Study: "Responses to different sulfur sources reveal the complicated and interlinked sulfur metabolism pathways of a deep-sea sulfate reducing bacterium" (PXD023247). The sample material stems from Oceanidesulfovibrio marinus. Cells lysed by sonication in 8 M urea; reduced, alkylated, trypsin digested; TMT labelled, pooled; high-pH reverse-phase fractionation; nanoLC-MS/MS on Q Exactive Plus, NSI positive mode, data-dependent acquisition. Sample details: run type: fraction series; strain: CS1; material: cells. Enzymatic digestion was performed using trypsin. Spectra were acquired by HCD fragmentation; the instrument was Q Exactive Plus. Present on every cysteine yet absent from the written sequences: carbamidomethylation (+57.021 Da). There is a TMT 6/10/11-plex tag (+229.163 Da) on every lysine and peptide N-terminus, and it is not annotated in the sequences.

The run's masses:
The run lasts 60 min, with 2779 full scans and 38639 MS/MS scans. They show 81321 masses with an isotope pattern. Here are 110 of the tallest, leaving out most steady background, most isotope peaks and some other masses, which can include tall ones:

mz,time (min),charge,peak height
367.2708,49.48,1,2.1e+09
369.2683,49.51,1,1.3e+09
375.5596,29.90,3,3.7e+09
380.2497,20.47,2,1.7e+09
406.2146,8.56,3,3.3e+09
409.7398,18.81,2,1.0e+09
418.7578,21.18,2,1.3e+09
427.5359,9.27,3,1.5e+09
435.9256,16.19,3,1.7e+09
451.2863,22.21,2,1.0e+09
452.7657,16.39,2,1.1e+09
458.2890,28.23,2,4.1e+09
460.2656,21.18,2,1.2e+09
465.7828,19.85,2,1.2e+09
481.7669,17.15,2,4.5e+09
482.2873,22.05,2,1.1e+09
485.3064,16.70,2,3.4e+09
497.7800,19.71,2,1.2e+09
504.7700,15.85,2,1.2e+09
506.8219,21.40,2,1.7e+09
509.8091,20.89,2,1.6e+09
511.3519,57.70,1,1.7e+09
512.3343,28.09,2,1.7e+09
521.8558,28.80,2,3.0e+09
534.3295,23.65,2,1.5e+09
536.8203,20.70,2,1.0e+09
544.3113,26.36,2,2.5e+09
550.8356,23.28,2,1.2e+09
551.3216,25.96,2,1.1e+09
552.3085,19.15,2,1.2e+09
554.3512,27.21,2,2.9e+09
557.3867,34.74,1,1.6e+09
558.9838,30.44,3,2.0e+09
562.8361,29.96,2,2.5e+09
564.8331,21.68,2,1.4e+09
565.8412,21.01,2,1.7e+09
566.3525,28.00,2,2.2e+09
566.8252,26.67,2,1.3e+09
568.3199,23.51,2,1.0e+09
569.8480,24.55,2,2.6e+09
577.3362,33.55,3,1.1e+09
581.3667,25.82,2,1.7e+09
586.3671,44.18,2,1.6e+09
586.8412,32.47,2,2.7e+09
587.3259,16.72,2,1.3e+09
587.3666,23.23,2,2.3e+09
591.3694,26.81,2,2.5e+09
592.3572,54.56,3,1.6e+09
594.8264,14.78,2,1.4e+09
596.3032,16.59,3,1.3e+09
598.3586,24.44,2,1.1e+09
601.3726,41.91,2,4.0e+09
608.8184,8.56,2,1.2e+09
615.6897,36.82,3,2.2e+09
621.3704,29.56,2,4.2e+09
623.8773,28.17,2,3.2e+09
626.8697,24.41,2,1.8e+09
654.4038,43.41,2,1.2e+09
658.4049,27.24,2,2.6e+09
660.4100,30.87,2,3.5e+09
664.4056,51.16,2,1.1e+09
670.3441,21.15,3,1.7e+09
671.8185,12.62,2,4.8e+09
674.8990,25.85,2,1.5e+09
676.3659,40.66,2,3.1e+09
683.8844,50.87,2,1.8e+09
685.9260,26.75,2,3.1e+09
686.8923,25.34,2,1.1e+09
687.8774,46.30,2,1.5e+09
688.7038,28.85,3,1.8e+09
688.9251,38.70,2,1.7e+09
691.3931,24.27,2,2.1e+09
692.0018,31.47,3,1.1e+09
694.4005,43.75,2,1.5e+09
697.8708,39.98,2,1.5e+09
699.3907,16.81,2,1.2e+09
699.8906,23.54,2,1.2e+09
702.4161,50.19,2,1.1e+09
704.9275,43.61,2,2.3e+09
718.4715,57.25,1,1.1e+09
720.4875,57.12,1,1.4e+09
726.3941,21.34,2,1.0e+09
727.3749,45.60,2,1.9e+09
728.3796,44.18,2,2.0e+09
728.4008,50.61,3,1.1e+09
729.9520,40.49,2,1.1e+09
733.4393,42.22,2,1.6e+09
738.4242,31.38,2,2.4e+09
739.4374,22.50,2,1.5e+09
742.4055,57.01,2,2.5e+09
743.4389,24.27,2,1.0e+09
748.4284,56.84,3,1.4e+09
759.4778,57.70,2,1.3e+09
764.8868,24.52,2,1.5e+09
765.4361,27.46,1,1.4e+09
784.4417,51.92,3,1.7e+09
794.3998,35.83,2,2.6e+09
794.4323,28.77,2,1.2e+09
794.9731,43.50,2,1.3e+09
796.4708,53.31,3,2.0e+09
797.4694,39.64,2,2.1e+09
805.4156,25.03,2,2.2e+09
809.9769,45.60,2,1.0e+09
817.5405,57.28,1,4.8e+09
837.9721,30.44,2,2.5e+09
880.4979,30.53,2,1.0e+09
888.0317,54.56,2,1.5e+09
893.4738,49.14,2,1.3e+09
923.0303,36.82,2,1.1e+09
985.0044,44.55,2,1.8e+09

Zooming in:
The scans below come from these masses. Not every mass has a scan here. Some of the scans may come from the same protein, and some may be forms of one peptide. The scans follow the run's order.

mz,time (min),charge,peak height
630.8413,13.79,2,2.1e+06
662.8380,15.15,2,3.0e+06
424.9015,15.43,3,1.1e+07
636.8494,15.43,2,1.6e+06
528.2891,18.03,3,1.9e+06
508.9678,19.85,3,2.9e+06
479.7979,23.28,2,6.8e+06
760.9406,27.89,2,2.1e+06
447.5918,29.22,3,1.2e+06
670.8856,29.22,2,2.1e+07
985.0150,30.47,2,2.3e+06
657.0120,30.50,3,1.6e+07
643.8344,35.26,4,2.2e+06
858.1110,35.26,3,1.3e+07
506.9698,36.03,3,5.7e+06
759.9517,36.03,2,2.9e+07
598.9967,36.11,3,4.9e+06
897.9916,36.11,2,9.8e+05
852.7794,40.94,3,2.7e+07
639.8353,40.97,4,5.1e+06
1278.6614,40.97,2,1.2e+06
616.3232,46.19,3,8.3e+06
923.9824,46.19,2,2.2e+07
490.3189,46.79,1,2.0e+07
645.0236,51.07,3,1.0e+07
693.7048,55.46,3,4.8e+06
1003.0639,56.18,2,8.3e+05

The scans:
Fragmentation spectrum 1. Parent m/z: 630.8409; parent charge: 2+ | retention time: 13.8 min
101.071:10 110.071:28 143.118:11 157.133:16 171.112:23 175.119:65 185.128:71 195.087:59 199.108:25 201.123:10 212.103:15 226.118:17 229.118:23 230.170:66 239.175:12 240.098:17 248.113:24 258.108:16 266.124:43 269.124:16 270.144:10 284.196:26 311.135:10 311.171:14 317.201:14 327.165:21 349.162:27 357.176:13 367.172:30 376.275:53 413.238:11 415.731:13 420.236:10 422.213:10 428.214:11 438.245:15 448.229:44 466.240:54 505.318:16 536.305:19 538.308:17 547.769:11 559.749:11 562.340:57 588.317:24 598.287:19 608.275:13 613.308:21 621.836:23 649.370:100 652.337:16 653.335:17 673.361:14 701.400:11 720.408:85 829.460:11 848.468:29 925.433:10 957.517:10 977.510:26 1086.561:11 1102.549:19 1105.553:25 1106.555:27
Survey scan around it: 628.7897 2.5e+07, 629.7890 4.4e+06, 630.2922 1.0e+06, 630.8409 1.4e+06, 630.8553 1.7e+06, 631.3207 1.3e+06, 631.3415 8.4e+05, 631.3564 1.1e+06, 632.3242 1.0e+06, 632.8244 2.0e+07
Call: SAAQ(deam)LQGAER, probability 75%
Labelled peaks: y1 = 175.119, y6 = 673.361, b1 = 317.201, b4 = 588.317, b5 = 701.400, b6 = 829.460, b8 = 957.517, b9 = 1086.561, y8-H2O++ = 428.214, p-H2O++ = 621.836, Imm-Q = 101.071, cleaved tag = 230.170

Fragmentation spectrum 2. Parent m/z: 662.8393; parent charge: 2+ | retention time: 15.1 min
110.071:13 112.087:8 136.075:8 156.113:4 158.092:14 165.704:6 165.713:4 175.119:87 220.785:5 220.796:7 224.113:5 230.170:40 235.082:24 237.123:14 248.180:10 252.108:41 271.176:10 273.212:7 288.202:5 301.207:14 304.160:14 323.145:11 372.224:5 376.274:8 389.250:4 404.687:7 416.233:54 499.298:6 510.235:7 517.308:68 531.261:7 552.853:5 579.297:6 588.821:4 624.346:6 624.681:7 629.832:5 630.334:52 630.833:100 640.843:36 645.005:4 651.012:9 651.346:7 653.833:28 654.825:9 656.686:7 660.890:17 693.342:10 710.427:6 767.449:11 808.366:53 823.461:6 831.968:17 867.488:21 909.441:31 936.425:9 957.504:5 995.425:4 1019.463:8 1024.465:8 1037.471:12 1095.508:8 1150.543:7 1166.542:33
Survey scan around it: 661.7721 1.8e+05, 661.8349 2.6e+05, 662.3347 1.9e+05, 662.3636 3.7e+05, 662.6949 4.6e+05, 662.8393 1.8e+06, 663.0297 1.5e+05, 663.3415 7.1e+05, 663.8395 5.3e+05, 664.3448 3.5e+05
Call: ADYNDQTLR, probability 99%
Labelled peaks: y1 = 175.119, y2 = 288.202, y3 = 389.250, y4 = 517.308, y7 = 909.441, y8 = 1024.465, b1 = 301.207, b2 = 416.233, b3 = 579.297, b4 = 693.342, b5 = 808.366, b6 = 936.425, b7 = 1037.471, y1-NH3 = 158.092, y2-NH3 = 271.176, y3-NH3 = 372.224, y4-H2O = 499.298, b7-H2O = 1019.463, a1 = 273.212, p-H2O++ = 653.833, Imm-R-NH3 = 112.087, Imm-Y = 136.075, cleaved tag = 230.170

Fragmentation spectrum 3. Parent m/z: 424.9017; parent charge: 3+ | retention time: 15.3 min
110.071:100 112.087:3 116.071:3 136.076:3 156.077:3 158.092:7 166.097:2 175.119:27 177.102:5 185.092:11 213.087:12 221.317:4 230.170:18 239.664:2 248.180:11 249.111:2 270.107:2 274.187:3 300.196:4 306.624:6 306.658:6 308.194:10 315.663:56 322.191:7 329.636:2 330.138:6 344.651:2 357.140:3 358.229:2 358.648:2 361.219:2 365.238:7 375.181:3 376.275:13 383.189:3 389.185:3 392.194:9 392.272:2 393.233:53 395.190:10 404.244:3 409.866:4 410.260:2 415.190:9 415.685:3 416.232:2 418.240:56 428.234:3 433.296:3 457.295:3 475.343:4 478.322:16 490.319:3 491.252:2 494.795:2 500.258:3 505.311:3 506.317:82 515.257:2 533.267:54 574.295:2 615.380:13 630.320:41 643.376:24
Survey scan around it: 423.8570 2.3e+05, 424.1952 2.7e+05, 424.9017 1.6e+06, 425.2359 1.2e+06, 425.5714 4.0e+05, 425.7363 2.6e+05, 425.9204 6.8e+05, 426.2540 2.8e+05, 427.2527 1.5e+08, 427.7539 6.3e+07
Call: YIHPDGSVR, probability 99%
Labelled peaks: y1 = 175.119, y2 = 274.187, y3 = 361.219, y4 = 418.240, y5 = 533.267, y6 = 630.320, y6++ = 315.663, b1 = 393.233, b2 = 506.317, b3 = 643.376, b3++ = 322.191, b5++ = 428.234, b7++ = 500.258, y1-NH3 = 158.092, y5-H2O = 515.257, y6-H2O++ = 306.658, b7-H2O++ = 491.252, a1 = 365.238, a2 = 478.322, a3 = 615.380, int. PD-CO = 185.092, int. PD = 213.087, int. PDG = 270.107, int. PDGS = 357.140, Imm-H = 110.071, Imm-R-NH3 = 112.087, Imm-Y = 136.076, cleaved tag = 230.170

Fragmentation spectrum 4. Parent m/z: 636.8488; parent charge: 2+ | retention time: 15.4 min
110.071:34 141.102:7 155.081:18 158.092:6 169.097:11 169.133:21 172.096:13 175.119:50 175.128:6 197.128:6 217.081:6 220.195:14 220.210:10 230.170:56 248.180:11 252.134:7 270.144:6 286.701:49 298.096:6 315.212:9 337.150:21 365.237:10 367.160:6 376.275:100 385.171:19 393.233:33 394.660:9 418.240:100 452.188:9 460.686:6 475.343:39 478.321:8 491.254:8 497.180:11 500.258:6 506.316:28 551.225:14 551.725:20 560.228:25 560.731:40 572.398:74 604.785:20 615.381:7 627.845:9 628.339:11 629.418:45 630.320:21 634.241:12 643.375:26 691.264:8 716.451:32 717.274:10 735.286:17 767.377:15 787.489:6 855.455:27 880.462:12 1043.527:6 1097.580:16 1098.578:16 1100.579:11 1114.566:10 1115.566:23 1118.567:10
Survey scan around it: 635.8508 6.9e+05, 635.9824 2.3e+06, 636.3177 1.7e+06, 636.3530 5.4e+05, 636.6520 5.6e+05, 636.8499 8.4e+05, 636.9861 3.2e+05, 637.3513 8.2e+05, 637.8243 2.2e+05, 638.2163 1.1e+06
Same neutral mass as scan 3, in a different charge state and at about the same time. The peaks in common include that scan's b1, b2, b3, b7++, y1, y4 and y6.
Call: YIHPDGSVR, probability 99%
Labelled peaks: y1 = 175.119, y4 = 418.240, y6 = 630.320, y7 = 767.377, y8 = 880.462, b1 = 393.233, b2 = 506.316, b3 = 643.375, b5 = 855.455, b7++ = 500.258, b8 = 1098.578, y1-NH3 = 158.092, b7-H2O++ = 491.254, a1 = 365.237, a2 = 478.321, a3 = 615.381, p-H2O++ = 627.845, p-NH3++ = 628.339, Imm-H = 110.071, cleaved tag = 230.170

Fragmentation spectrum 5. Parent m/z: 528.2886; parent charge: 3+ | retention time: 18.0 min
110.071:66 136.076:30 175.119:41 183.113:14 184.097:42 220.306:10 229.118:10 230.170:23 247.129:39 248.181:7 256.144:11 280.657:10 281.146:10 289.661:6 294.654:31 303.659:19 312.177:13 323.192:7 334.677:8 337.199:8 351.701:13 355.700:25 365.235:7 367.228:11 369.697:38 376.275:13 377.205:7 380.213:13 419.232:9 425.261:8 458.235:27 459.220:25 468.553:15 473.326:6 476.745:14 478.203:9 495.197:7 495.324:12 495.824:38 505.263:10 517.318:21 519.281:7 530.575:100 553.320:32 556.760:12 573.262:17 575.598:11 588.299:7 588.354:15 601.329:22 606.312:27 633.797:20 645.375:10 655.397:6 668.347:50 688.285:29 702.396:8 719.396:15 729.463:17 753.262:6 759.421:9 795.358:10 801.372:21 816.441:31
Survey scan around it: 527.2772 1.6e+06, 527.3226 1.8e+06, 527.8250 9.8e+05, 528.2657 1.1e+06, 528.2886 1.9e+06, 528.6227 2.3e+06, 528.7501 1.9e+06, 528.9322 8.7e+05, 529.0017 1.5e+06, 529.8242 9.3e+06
Call: SSLAGGGGVDGAIHR, probability 99%
Labelled peaks: y1 = 175.119, y2 = 312.177, y3 = 425.261, y5 = 553.320, y6 = 668.347, y6++ = 334.677, b3 = 517.318, b4 = 588.354, b5 = 645.375, b6 = 702.396, b7 = 759.421, b8 = 816.441, Imm-H = 110.071, cleaved tag = 230.170

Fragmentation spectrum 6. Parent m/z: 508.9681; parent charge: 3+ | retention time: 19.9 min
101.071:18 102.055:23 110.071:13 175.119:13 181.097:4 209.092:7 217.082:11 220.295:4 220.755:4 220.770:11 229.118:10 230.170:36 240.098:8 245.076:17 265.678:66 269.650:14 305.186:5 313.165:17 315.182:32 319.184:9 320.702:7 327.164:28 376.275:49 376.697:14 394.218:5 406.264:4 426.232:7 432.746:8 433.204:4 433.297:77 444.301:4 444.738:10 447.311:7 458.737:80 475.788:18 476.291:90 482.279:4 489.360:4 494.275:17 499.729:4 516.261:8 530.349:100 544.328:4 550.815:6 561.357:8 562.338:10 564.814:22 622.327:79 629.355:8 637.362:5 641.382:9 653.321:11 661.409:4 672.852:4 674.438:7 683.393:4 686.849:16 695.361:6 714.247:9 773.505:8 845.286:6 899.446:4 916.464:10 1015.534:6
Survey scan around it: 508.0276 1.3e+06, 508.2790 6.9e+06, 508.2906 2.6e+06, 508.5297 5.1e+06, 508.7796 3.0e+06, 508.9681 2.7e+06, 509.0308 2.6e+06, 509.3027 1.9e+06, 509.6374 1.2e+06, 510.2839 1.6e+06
Call: NHGVINVEGK, probability 99%
Labelled peaks: y1 = 376.275, y2 = 433.297, y3 = 562.338, y4 = 661.409, b3++ = 269.650, b4 = 637.362, b4++ = 319.184, b6++ = 432.746, b7++ = 482.279, y3-H2O = 544.328, Imm-E = 102.055, Imm-H = 110.071, cleaved tag = 230.170

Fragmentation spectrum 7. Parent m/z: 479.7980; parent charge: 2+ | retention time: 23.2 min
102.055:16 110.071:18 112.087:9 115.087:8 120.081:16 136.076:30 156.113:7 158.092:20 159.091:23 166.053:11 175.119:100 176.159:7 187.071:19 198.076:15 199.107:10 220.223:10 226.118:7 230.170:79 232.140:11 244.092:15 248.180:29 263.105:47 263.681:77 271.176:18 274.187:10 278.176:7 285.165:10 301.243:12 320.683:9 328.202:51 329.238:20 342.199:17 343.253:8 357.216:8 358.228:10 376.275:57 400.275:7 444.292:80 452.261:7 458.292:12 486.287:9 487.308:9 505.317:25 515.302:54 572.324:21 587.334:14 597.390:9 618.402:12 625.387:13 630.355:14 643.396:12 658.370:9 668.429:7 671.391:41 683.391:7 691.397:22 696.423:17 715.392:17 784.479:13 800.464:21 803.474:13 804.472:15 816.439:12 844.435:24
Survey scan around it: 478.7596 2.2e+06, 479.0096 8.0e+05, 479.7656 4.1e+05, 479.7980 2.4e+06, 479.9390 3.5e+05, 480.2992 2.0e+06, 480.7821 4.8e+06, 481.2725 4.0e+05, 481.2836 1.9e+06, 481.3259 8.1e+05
Call: VAN(deam)GVLR, probability 99%
Labelled peaks: y1 = 175.119, y4 = 444.292, y6 = 630.355, b1 = 329.238, b2 = 400.275, b3 = 515.302, b4 = 572.324, b5 = 671.391, b6 = 784.479, y1-NH3 = 158.092, y2-NH3 = 271.176, a1 = 301.243, a3 = 487.308, a5 = 643.396, int. AN(deam)G = 244.092, Imm-R-NH3 = 112.087, cleaved tag = 230.170

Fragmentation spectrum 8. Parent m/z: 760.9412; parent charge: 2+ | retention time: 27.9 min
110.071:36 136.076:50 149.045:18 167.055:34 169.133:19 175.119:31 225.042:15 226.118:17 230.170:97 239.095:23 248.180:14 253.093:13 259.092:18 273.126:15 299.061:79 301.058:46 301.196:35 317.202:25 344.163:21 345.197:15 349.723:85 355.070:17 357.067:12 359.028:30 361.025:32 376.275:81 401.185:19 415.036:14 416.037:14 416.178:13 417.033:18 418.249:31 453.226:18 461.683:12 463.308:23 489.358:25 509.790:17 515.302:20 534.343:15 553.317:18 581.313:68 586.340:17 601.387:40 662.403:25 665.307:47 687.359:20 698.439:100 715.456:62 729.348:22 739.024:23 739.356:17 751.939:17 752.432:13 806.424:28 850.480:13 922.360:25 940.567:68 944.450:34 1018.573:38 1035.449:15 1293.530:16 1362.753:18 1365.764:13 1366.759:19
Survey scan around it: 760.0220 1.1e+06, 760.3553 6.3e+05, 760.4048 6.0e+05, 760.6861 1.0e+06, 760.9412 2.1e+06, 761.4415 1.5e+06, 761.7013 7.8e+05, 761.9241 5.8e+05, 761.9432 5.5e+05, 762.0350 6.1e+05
Call: STYPQPELK, probability 98%
Labelled peaks: y1 = 376.275, y2 = 489.358, y4 = 715.456, y6 = 940.567, b1 = 317.202, b2 = 418.249, b3 = 581.313, b5 = 806.424, a3 = 553.317, p-H2O++ = 751.939, p-NH3++ = 752.432, Imm-Y = 136.076, cleaved tag = 230.170

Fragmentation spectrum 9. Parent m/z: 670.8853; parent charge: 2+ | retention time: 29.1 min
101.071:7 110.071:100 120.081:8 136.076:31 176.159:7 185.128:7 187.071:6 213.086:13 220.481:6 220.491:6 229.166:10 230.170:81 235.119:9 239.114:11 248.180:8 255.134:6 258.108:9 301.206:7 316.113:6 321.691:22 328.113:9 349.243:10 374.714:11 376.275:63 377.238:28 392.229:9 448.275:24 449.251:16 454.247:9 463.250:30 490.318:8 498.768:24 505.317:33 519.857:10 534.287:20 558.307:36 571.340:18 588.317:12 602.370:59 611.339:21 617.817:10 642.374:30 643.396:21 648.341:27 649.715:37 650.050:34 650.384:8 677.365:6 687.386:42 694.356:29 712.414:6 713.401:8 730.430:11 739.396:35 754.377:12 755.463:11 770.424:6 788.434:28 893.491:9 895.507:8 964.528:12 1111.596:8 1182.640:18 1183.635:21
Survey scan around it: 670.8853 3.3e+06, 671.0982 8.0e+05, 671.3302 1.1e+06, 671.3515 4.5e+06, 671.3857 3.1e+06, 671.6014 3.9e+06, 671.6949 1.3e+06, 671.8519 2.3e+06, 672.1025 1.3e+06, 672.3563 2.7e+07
Call: FAYQPEK, probability 99%
Labelled peaks: y1 = 376.275, y2 = 505.317, y3 = 602.370, y4 = 730.430, y5 = 893.491, y6 = 964.528, b1 = 377.238, b2 = 448.275, b3 = 611.339, b4 = 739.396, y4-H2O = 712.414, y4-NH3 = 713.401, a1 = 349.243, Imm-Q = 101.071, Imm-F = 120.081, Imm-Y = 136.076, cleaved tag = 230.170
Probable second peptide in the scan: AISADTHAAIDPDYQELHEK, 4+, precursor 671.35. Ions: y3 = 642.374, b5 = 687.386, y4 = 755.463, b6 = 788.434

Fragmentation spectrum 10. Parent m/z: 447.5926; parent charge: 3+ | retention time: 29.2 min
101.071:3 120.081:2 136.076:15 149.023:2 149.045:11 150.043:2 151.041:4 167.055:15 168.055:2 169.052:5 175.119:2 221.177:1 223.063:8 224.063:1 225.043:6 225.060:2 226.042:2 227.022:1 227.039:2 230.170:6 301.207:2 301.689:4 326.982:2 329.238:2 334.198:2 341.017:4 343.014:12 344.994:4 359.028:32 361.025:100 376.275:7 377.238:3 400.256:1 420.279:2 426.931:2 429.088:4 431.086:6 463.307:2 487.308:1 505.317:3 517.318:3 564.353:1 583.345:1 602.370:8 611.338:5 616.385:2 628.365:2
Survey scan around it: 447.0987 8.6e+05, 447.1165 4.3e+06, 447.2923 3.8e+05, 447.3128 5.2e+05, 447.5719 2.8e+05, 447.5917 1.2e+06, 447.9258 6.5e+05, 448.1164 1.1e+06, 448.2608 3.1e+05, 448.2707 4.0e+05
Same neutral mass as scan 9, in a different charge state and at about the same time. Recurring here: that scan's b1, b3, y1, y2 and y3.
Call: FAYQPEK, probability 95%
Labelled peaks: y1 = 376.275, y2 = 505.317, y3 = 602.370, y3++ = 301.689, b1 = 377.238, b3 = 611.338, y2-H2O = 487.308, a2 = 420.279, a3 = 583.345, Imm-Q = 101.071, Imm-F = 120.081, Imm-Y = 136.076, cleaved tag = 230.170

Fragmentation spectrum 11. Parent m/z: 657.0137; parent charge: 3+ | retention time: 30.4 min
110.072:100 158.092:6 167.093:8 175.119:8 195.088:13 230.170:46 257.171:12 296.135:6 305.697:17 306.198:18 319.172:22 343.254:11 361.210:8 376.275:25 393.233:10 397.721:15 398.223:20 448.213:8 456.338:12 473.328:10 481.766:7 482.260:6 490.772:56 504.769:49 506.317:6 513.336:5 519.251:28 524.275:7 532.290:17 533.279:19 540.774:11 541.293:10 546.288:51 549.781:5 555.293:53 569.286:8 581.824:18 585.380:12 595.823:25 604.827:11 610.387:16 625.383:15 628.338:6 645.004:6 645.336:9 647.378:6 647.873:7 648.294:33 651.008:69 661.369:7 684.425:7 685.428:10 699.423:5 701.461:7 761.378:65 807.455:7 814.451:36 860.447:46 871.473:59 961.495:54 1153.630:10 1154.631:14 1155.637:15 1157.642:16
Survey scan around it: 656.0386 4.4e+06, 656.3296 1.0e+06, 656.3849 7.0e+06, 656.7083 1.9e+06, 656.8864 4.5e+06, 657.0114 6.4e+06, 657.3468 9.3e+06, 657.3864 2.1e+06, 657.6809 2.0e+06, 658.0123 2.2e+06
Call: LLENDGHTVLEAESGR, probability 99%
Labelled peaks: y1 = 175.119, y3 = 319.172, y4 = 448.213, y5 = 519.251, y6 = 648.294, y7 = 761.378, y8 = 860.447, y9 = 961.495, y10++ = 549.781, b1 = 343.254, b2 = 456.338, b3 = 585.380, b4 = 699.423, b5 = 814.451, b6 = 871.473, b7++ = 504.769, b8++ = 555.293, b9++ = 604.827, b10++ = 661.369, y1-NH3 = 158.092, y10-H2O++ = 540.774, y11-H2O++ = 569.286, b8-H2O++ = 546.288, b9-H2O++ = 595.823, p-H2O+++ = 651.008, int. GH-CO = 167.093, int. GH = 195.088, int. GHT = 296.135, Imm-H = 110.072, cleaved tag = 230.170

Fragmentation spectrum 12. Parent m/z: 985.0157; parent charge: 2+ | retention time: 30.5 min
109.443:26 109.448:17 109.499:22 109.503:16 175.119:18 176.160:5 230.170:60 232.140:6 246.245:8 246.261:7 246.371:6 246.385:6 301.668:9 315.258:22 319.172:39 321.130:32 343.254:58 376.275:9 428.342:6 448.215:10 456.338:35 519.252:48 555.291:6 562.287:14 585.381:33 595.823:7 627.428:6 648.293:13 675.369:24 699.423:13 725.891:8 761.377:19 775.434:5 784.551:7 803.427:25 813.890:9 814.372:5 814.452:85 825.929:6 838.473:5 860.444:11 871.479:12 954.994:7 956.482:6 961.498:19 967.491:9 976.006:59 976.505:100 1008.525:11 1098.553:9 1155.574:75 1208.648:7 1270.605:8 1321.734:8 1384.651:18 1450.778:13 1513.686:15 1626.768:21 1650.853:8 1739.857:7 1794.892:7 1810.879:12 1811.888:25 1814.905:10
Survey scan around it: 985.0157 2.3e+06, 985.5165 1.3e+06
Same neutral mass as scan 11, at another charge and at about the same time. Recurring here: scan 11's y1, y3, y4, y5, y6, y7, y8 and y9.
Call: LLENDGHTVLEAESGR, probability 99%
Labelled peaks: y1 = 175.119, y2 = 232.140, y3 = 319.172, y4 = 448.215, y5 = 519.252, y6 = 648.293, y7 = 761.377, y8 = 860.444, y9 = 961.498, y10 = 1098.553, y11 = 1155.574, y12 = 1270.605, y13 = 1384.651, y14 = 1513.686, y15 = 1626.768, y15++ = 813.890, b1 = 343.254, b2 = 456.338, b3 = 585.381, b4 = 699.423, b5 = 814.452, b6 = 871.479, b7 = 1008.525, b8++ = 555.291, b9 = 1208.648, b10 = 1321.734, b11 = 1450.778, b11++ = 725.891, b13 = 1650.853, b13++ = 825.929, b15 = 1794.892, b9-H2O++ = 595.823, a1 = 315.258, a2 = 428.342, p-H2O++ = 976.006, p-NH3++ = 976.505, cleaved tag = 230.170

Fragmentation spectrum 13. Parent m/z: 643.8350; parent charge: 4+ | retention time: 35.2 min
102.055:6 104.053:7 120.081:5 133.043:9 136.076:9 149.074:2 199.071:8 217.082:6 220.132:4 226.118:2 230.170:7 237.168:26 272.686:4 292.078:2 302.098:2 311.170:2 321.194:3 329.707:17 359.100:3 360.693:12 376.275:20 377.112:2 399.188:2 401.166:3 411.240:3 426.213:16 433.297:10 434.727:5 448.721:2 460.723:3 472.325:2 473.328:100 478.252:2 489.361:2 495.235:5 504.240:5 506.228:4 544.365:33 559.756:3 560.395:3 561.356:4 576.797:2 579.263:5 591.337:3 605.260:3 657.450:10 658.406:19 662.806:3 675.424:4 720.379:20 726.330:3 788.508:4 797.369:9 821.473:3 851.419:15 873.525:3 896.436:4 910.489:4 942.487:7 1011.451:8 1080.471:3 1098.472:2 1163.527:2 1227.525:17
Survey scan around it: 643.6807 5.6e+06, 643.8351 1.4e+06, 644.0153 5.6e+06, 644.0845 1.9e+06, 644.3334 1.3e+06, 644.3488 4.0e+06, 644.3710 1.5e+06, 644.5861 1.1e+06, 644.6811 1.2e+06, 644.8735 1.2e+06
Call: SM(ox)DFAVNDQAQVTVYPQGK, probability 99%
Labelled peaks: y1 = 376.275, y2 = 433.297, y3 = 561.356, y4 = 658.406, y4++ = 329.707, y5 = 821.473, y5++ = 411.240, b3 = 579.263, b4 = 726.330, b5 = 797.369, b6 = 896.436, y4-NH3++ = 321.194, Imm-M = 104.053, Imm-F = 120.081, Imm-Y = 136.076, cleaved tag = 230.170

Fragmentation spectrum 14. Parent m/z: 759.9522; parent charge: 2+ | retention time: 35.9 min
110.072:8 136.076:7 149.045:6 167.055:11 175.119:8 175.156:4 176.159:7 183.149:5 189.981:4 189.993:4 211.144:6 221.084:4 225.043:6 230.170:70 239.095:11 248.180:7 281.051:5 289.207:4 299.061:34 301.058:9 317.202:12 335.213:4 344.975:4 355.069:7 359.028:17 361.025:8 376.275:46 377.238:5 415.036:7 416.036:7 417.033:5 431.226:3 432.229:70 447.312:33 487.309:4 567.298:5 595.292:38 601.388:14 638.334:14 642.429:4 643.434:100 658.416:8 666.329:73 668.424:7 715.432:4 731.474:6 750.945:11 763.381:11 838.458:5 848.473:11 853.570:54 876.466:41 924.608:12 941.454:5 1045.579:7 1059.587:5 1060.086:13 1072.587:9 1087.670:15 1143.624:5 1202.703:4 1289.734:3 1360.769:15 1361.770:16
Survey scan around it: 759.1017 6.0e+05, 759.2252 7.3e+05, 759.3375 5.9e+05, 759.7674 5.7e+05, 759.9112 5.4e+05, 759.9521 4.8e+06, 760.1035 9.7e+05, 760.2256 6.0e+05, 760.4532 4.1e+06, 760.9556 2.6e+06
Call: SDYAPIPVAK, probability 99%
Labelled peaks: y1 = 376.275, y2 = 447.312, y4 = 643.434, y6 = 853.570, y7 = 924.608, y8 = 1087.670, y9 = 1202.703, b1 = 317.202, b2 = 432.229, b3 = 595.292, b4 = 666.329, b5 = 763.381, b6 = 876.466, b8 = 1072.587, b9 = 1143.624, a1 = 289.207, a3 = 567.298, a4 = 638.334, a6 = 848.473, p-H2O++ = 750.945, int. PI-CO = 183.149, int. PI = 211.144, Imm-Y = 136.076, cleaved tag = 230.170

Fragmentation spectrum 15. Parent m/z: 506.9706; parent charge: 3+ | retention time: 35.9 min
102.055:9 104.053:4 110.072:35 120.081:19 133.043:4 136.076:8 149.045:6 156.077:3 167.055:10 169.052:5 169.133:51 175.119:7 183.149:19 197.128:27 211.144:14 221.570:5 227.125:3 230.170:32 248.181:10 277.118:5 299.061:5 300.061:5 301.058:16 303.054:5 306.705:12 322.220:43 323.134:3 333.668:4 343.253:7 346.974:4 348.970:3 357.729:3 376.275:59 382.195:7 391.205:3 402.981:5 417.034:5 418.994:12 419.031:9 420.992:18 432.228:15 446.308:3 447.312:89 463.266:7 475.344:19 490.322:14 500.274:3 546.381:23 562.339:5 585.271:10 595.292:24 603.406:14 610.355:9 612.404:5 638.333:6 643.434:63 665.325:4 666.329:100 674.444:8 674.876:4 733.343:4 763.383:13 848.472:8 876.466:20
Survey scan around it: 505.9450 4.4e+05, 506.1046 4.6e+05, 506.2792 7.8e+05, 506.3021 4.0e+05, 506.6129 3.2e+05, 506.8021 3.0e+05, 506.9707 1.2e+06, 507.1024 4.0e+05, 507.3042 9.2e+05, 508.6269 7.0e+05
Same neutral mass as scan 14, in a different charge state and at about the same time. Shared peaks include scan 14's b2, b3, b4, b5, b6, y1, y2 and y4.
Call: SDYAPIPVAK, probability 99%
Labelled peaks: y1 = 376.275, y2 = 447.312, y3 = 546.381, y4 = 643.434, y4++ = 322.220, b2 = 432.228, b3 = 595.292, b4 = 666.329, b5 = 763.383, b6 = 876.466, a4 = 638.333, a6 = 848.472, int. PV-CO = 169.133, int. PI-CO = 183.149, int. PV = 197.128, int. PI = 211.144, Imm-Y = 136.076, cleaved tag = 230.170

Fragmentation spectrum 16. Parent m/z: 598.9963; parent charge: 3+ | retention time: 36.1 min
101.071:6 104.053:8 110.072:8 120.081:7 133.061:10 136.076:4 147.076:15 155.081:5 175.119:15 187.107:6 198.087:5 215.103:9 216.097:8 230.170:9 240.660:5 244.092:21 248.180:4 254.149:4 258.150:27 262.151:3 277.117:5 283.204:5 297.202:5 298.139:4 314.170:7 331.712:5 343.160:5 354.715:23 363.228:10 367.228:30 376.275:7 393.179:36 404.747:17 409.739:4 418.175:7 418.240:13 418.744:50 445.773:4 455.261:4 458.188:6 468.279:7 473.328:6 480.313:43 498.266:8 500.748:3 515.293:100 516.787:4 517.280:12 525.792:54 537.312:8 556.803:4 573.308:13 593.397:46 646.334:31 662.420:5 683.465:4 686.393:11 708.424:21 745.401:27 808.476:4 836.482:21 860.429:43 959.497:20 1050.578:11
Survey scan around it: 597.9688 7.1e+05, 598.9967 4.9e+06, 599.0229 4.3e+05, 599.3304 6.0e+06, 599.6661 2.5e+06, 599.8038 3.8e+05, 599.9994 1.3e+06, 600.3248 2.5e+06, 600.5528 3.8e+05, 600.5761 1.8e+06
Call: HLLN(deam)QVDVMPGVSR, probability 99%
Labelled peaks: y1 = 175.119, y2 = 262.151, y4 = 418.240, y5 = 515.293, y5++ = 258.150, y6 = 646.334, y7 = 745.401, y8 = 860.429, y9 = 959.497, b1 = 367.228, b2 = 480.313, b2++ = 240.660, b3 = 593.397, b3++ = 297.202, b4 = 708.424, b4++ = 354.715, b5 = 836.482, b5++ = 418.744, b6++ = 468.279, b7 = 1050.578, b7++ = 525.792, y5-NH3 = 498.266, b5-H2O++ = 409.739, b7-H2O++ = 516.787, b7-NH3++ = 517.280, int. PG = 155.081, int. VS = 187.107, int. VD = 215.103, int. N(deam)Q-CO = 216.097, int. N(deam)Q = 244.092, int. PGV = 254.149, int. VDV = 314.170, int. N(deam)QV = 343.160, int. N(deam)QVD = 458.188, Imm-Q = 101.071, Imm-M = 104.053, Imm-H = 110.072, cleaved tag = 230.170

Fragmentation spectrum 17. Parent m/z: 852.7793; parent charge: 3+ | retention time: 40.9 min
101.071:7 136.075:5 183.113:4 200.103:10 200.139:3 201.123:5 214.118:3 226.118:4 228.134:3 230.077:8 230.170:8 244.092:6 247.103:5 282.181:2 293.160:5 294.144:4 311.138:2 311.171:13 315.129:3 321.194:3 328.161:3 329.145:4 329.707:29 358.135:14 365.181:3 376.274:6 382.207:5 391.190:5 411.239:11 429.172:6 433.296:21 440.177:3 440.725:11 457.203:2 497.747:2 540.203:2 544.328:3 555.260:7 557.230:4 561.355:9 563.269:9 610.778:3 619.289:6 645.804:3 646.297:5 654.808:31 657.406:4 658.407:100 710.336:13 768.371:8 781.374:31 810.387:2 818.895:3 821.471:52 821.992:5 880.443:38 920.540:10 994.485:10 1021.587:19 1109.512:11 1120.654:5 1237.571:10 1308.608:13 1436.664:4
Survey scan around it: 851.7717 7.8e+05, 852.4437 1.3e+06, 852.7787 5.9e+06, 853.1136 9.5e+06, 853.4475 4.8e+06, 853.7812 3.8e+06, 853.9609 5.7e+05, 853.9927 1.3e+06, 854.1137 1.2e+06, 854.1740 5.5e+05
Compared with scan 13, this peptide measures about 15.99 Da lighter. The peaks in common include scan 13's y1, y2, y3, y4, y4++, y5 and y5++. Moved by the same mass: that scan's b3 to 563.269, b4 to 710.336, b5 to 781.374, b6 to 880.443.
Call: SMDFAVNDQAQVTVYPQGK, probability 99%
Labelled peaks: y1 = 376.274, y2 = 433.296, y3 = 561.355, y4 = 658.407, y4++ = 329.707, y5 = 821.471, y5++ = 411.239, y6 = 920.540, y7 = 1021.587, y8 = 1120.654, b3 = 563.269, b4 = 710.336, b5 = 781.374, b6 = 880.443, b7 = 994.485, b8 = 1109.512, b9 = 1237.571, b10 = 1308.608, b11 = 1436.664, y3-NH3 = 544.328, y4-NH3++ = 321.194, int. VT-H2O = 183.113, int. QA = 200.103, int. QV-CO = 200.139, int. VT = 201.123, int. VN = 214.118, int. PQ = 226.118, int. QV = 228.134, int. ND = 230.077, int. DQ = 244.092, int. DQA = 315.129, int. QAQ = 328.161, int. VND = 329.145, int. NDQ = 358.135, int. NDQA = 429.172, int. VNDQ = 457.203, Imm-Q = 101.071, Imm-Y = 136.075, cleaved tag = 230.170

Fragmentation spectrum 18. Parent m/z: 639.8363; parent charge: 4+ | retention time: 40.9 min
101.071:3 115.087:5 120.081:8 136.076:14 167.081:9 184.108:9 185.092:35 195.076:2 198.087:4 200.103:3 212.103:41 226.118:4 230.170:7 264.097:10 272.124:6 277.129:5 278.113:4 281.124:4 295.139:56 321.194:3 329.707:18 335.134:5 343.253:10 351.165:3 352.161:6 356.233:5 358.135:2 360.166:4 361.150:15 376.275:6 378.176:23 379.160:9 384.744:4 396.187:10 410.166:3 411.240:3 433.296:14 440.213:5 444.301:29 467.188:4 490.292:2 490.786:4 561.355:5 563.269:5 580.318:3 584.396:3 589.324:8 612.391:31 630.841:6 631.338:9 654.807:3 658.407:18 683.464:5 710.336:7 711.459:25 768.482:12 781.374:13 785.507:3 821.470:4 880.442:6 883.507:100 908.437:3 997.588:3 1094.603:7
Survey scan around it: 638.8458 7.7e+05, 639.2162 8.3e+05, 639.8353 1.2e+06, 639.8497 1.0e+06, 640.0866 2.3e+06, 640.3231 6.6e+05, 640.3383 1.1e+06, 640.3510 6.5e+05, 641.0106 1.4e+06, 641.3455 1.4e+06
The same neutral mass as scan 17, in a different charge state and at about the same time. The peaks in common include that scan's b6, y1, y2, y3, y4, y4++, y5 and y5++.
Call: SMDFAVNDQAQVTVYPQGK, probability 99%
Labelled peaks: y1 = 376.275, y2 = 433.296, y3 = 561.355, y4 = 658.407, y4++ = 329.707, y5 = 821.470, y5++ = 411.240, b3 = 563.269, b4 = 710.336, b5 = 781.374, b6 = 880.442, y4-NH3++ = 321.194, Imm-Q = 101.071, Imm-F = 120.081, Imm-Y = 136.076, cleaved tag = 230.170

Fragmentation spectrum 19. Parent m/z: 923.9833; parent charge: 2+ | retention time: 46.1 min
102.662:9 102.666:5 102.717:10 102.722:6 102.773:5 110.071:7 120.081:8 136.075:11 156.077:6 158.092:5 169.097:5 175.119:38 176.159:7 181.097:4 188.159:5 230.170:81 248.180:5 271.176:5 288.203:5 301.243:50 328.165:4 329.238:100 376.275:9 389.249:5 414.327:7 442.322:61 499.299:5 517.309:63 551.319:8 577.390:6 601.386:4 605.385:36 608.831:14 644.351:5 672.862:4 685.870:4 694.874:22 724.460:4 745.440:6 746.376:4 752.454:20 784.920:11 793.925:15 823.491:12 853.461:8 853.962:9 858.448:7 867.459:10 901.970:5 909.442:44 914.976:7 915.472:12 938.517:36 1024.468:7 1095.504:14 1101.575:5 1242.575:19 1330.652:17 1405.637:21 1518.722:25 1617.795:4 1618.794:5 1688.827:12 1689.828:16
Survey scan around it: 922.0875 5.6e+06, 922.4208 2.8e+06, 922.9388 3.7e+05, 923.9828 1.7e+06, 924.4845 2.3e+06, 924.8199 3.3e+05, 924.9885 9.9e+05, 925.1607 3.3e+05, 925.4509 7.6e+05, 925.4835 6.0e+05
Relative to scan 2, the neutral mass is about 522.29 Da heavier. Recurring here: scan 2's y1, y2, y3, y4, y7 and y8. Moved by the same mass: that scan's b1 to 823.491 (b5 here), b2 to 938.517 (b6 here), b3 to 1101.575 (b7 here), b5 to 1330.652 (b9 here).
Call: VLYFADYNDQTLR, probability 99%
Labelled peaks: y1 = 175.119, y2 = 288.203, y3 = 389.249, y4 = 517.309, y6 = 746.376, y7 = 909.442, y8 = 1024.468, y9 = 1095.504, y10 = 1242.575, y11 = 1405.637, y12 = 1518.722, b1 = 329.238, b2 = 442.322, b3 = 605.385, b4 = 752.454, b5 = 823.491, b6 = 938.517, b7 = 1101.575, b9 = 1330.652, y1-NH3 = 158.092, y2-NH3 = 271.176, y4-H2O = 499.299, a1 = 301.243, a2 = 414.327, a3 = 577.390, a4 = 724.460, p-H2O++ = 914.976, p-NH3++ = 915.472, Imm-F = 120.081, Imm-Y = 136.075, cleaved tag = 230.170

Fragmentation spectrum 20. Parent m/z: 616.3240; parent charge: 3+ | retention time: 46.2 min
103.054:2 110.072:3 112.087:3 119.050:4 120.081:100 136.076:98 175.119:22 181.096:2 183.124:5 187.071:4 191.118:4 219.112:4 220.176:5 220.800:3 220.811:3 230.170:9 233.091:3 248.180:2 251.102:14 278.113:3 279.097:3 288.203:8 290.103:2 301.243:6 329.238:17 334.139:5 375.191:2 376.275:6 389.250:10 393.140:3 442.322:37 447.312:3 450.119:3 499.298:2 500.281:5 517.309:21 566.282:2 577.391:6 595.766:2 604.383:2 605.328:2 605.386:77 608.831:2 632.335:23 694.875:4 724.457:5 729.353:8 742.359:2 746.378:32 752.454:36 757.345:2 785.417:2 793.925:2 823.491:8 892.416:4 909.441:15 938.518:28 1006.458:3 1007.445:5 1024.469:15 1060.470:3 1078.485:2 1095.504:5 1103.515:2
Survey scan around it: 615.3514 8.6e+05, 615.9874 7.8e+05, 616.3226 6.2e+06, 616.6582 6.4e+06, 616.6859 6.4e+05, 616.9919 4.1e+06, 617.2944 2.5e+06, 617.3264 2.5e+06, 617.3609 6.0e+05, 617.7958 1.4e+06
The same neutral mass as scan 19, at another charge and at about the same time. Shared peaks include scan 19's y1, y2, y3, y4, y6, y7, y8 and y9.
Call: VLYFADYNDQTLR, probability 99%
Labelled peaks: y1 = 175.119, y2 = 288.203, y3 = 389.250, y4 = 517.309, y5 = 632.335, y6 = 746.378, y7 = 909.441, y8 = 1024.469, y9 = 1095.504, b1 = 329.238, b2 = 442.322, b3 = 605.386, b4 = 752.454, b5 = 823.491, b6 = 938.518, y4-H2O = 499.298, y4-NH3 = 500.281, y6-NH3 = 729.353, y7-NH3 = 892.416, y8-H2O = 1006.458, y8-NH3 = 1007.445, y9-NH3 = 1078.485, a1 = 301.243, a3 = 577.391, a4 = 724.457, int. AD = 187.071, int. FA-CO = 191.118, int. FA = 219.112, int. DY-CO = 251.102, int. YN = 278.113, int. DY = 279.097, int. FAD = 334.139, int. DYN = 393.140, Imm-R-NH3 = 112.087, Imm-F = 120.081, Imm-Y = 136.076, cleaved tag = 230.170

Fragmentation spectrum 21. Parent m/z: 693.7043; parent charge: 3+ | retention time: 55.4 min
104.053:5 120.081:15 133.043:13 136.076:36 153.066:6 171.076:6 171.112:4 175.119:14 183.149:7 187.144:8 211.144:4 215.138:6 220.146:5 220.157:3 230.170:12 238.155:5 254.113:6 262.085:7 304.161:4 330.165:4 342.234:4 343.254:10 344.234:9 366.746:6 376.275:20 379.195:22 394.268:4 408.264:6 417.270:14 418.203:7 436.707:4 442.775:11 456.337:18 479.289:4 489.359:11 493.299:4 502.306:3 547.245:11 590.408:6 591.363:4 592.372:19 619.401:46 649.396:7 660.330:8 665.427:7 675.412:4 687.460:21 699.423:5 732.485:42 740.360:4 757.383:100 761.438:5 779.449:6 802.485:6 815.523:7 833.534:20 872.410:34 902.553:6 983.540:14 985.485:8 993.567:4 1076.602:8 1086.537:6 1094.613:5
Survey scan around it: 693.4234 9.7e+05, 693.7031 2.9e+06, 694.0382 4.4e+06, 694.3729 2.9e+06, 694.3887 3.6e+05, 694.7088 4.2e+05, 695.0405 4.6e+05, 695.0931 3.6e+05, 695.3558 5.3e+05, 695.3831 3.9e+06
Call: LLYLTCTIDPLENER, probability 99%
Labelled peaks: y1 = 175.119, y2 = 304.161, y3 = 418.203, y4 = 547.245, y5 = 660.330, y6 = 757.383, y6++ = 379.195, y7 = 872.410, y7++ = 436.707, y8 = 985.485, y9 = 1086.537, b1 = 343.254, b2 = 456.337, b3 = 619.401, b4 = 732.485, b5 = 833.534, b6 = 993.567, b7 = 1094.613, y6-NH3 = 740.360, b5-H2O = 815.523, b7-H2O = 1076.602, int. PL-CO = 183.149, int. LT-CO = 187.144, int. PL = 211.144, int. LT = 215.138, int. TC = 262.085, int. TID = 330.165, Imm-C(cam) = 133.043, Imm-Y = 136.076, cleaved tag = 230.170

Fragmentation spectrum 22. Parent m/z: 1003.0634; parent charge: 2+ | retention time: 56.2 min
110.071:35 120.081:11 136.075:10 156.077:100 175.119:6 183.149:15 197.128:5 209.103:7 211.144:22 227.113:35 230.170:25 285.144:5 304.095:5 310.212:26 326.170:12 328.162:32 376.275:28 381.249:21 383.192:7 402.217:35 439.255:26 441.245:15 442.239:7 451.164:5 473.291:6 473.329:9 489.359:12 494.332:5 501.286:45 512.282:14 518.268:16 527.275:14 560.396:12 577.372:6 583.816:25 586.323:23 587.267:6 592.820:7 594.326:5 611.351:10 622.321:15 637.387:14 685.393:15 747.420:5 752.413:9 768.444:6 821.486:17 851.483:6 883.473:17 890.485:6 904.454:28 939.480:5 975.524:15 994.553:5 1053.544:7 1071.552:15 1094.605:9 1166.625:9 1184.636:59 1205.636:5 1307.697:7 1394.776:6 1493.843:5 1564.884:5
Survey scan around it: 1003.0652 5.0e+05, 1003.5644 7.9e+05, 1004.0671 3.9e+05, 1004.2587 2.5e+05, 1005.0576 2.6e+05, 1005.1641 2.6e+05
Call: GDVPGLDSTIPIVALTAH, probability 99%
Labelled peaks: y1 = 156.077, y2 = 227.113, y3 = 328.162, y4 = 441.245, y5 = 512.282, y6 = 611.351, y8 = 821.486, b2 = 402.217, b3 = 501.286, b6 = 768.444, b7 = 883.473, b9 = 1071.552, b10 = 1184.636, b12 = 1394.776, b13 = 1493.843, b14 = 1564.884, y2-H2O = 209.103, b9-H2O = 1053.544, b10-H2O = 1166.625, a3 = 473.291, p-NH3++ = 994.553, int. IP-CO = 183.149, int. VP = 197.128, int. IP = 211.144, int. PIV = 310.212, int. PIVA = 381.249, int. PGLD = 383.192, int. PIVAL = 494.332, Imm-H = 110.071, cleaved tag = 230.170

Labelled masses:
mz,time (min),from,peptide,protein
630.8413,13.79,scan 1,SAAQ(deam)LQGAER (uncertain),"Uncharacterized protein (A0A6P1ZLS7), if the peptide is right"
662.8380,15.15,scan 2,ADYNDQTLR,Choloylglycine hydrolase/NAAA C-terminal domain-containing protein (A0A6P1ZCF4)
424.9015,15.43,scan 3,YIHPDGSVR,histidine kinase (A0ABX6NLE9)
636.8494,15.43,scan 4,YIHPDGSVR,histidine kinase (A0ABX6NLE9)
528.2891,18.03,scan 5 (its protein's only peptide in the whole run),SSLAGGGGVDGAIHR,O-acetyl-ADP-ribose deacetylase (A0A6P1ZK56) (rests on one peptide)
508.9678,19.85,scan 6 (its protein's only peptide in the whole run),NHGVINVEGK,Phosphoenolpyruvate carboxykinase (ATP) (A0ABX6NCW6) (rests on one peptide)
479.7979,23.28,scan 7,VAN(deam)GVLR,Fmu (Sun) domain-containing protein (A0ABX6NHC5)
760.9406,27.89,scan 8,STYPQPELK,Uncharacterized protein (A0A6P1ZLS7)
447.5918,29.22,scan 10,FAYQPEK,Choloylglycine hydrolase/NAAA C-terminal domain-containing protein (A0A6P1ZCF4)
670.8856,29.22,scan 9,FAYQPEK,Choloylglycine hydrolase/NAAA C-terminal domain-containing protein (A0A6P1ZCF4)
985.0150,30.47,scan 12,LLENDGHTVLEAESGR,histidine kinase (A0ABX6NLE9)
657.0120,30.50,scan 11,LLENDGHTVLEAESGR,histidine kinase (A0ABX6NLE9)
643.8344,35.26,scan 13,SM(ox)DFAVNDQAQVTVYPQGK,Choloylglycine hydrolase/NAAA C-terminal domain-containing protein (A0A6P1ZCF4)
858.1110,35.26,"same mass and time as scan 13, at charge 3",SM(ox)DFAVNDQAQVTVYPQGK,Choloylglycine hydrolase/NAAA C-terminal domain-containing protein (A0A6P1ZCF4)
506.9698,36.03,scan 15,SDYAPIPVAK,Choloylglycine hydrolase/NAAA C-terminal domain-containing protein (A0A6P1ZCF4)
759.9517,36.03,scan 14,SDYAPIPVAK,Choloylglycine hydrolase/NAAA C-terminal domain-containing protein (A0A6P1ZCF4)
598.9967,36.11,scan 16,HLLN(deam)QVDVMPGVSR,Choloylglycine hydrolase/NAAA C-terminal domain-containing protein (A0A6P1ZCF4)
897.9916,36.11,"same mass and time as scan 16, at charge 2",HLLN(deam)QVDVMPGVSR,Choloylglycine hydrolase/NAAA C-terminal domain-containing protein (A0A6P1ZCF4)
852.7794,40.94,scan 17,SMDFAVNDQAQVTVYPQGK,Choloylglycine hydrolase/NAAA C-terminal domain-containing protein (A0A6P1ZCF4)
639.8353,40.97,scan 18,SMDFAVNDQAQVTVYPQGK,Choloylglycine hydrolase/NAAA C-terminal domain-containing protein (A0A6P1ZCF4)
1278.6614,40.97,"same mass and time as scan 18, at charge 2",SMDFAVNDQAQVTVYPQGK,Choloylglycine hydrolase/NAAA C-terminal domain-containing protein (A0A6P1ZCF4)
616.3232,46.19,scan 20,VLYFADYNDQTLR,Choloylglycine hydrolase/NAAA C-terminal domain-containing protein (A0A6P1ZCF4)
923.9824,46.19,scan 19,VLYFADYNDQTLR,Choloylglycine hydrolase/NAAA C-terminal domain-containing protein (A0A6P1ZCF4)
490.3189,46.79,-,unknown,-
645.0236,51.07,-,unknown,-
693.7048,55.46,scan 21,LLYLTCTIDPLENER,Fmu (Sun) domain-containing protein (A0ABX6NHC5)
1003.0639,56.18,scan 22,GDVPGLDSTIPIVALTAH,histidine kinase (A0ABX6NLE9)

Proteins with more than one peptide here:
- Scans 2, 9, 10, 13, 14, 15, 16, 17, 18, 19 and 20: 6 peptides of Choloylglycine hydrolase/NAAA C-terminal domain-containing protein (DQK91_19730, A0A6P1ZCF4). These scans cover residues 60-78, 281-287, 297-310, 334-346 and 358-367 of its 379 residues.
- Scans 3, 4, 11, 12 and 22: 3 peptides of histidine kinase (E8L03_20030, A0ABX6NLE9). These scans cover residues 119-127, 813-828 and 863-880 of its 919 residues.
- Scans 7 and 21: 2 peptides of Fmu (Sun) domain-containing protein (E8L03_14360, A0ABX6NHC5). These scans cover residues 132-138 and 402-416 of its 455 residues.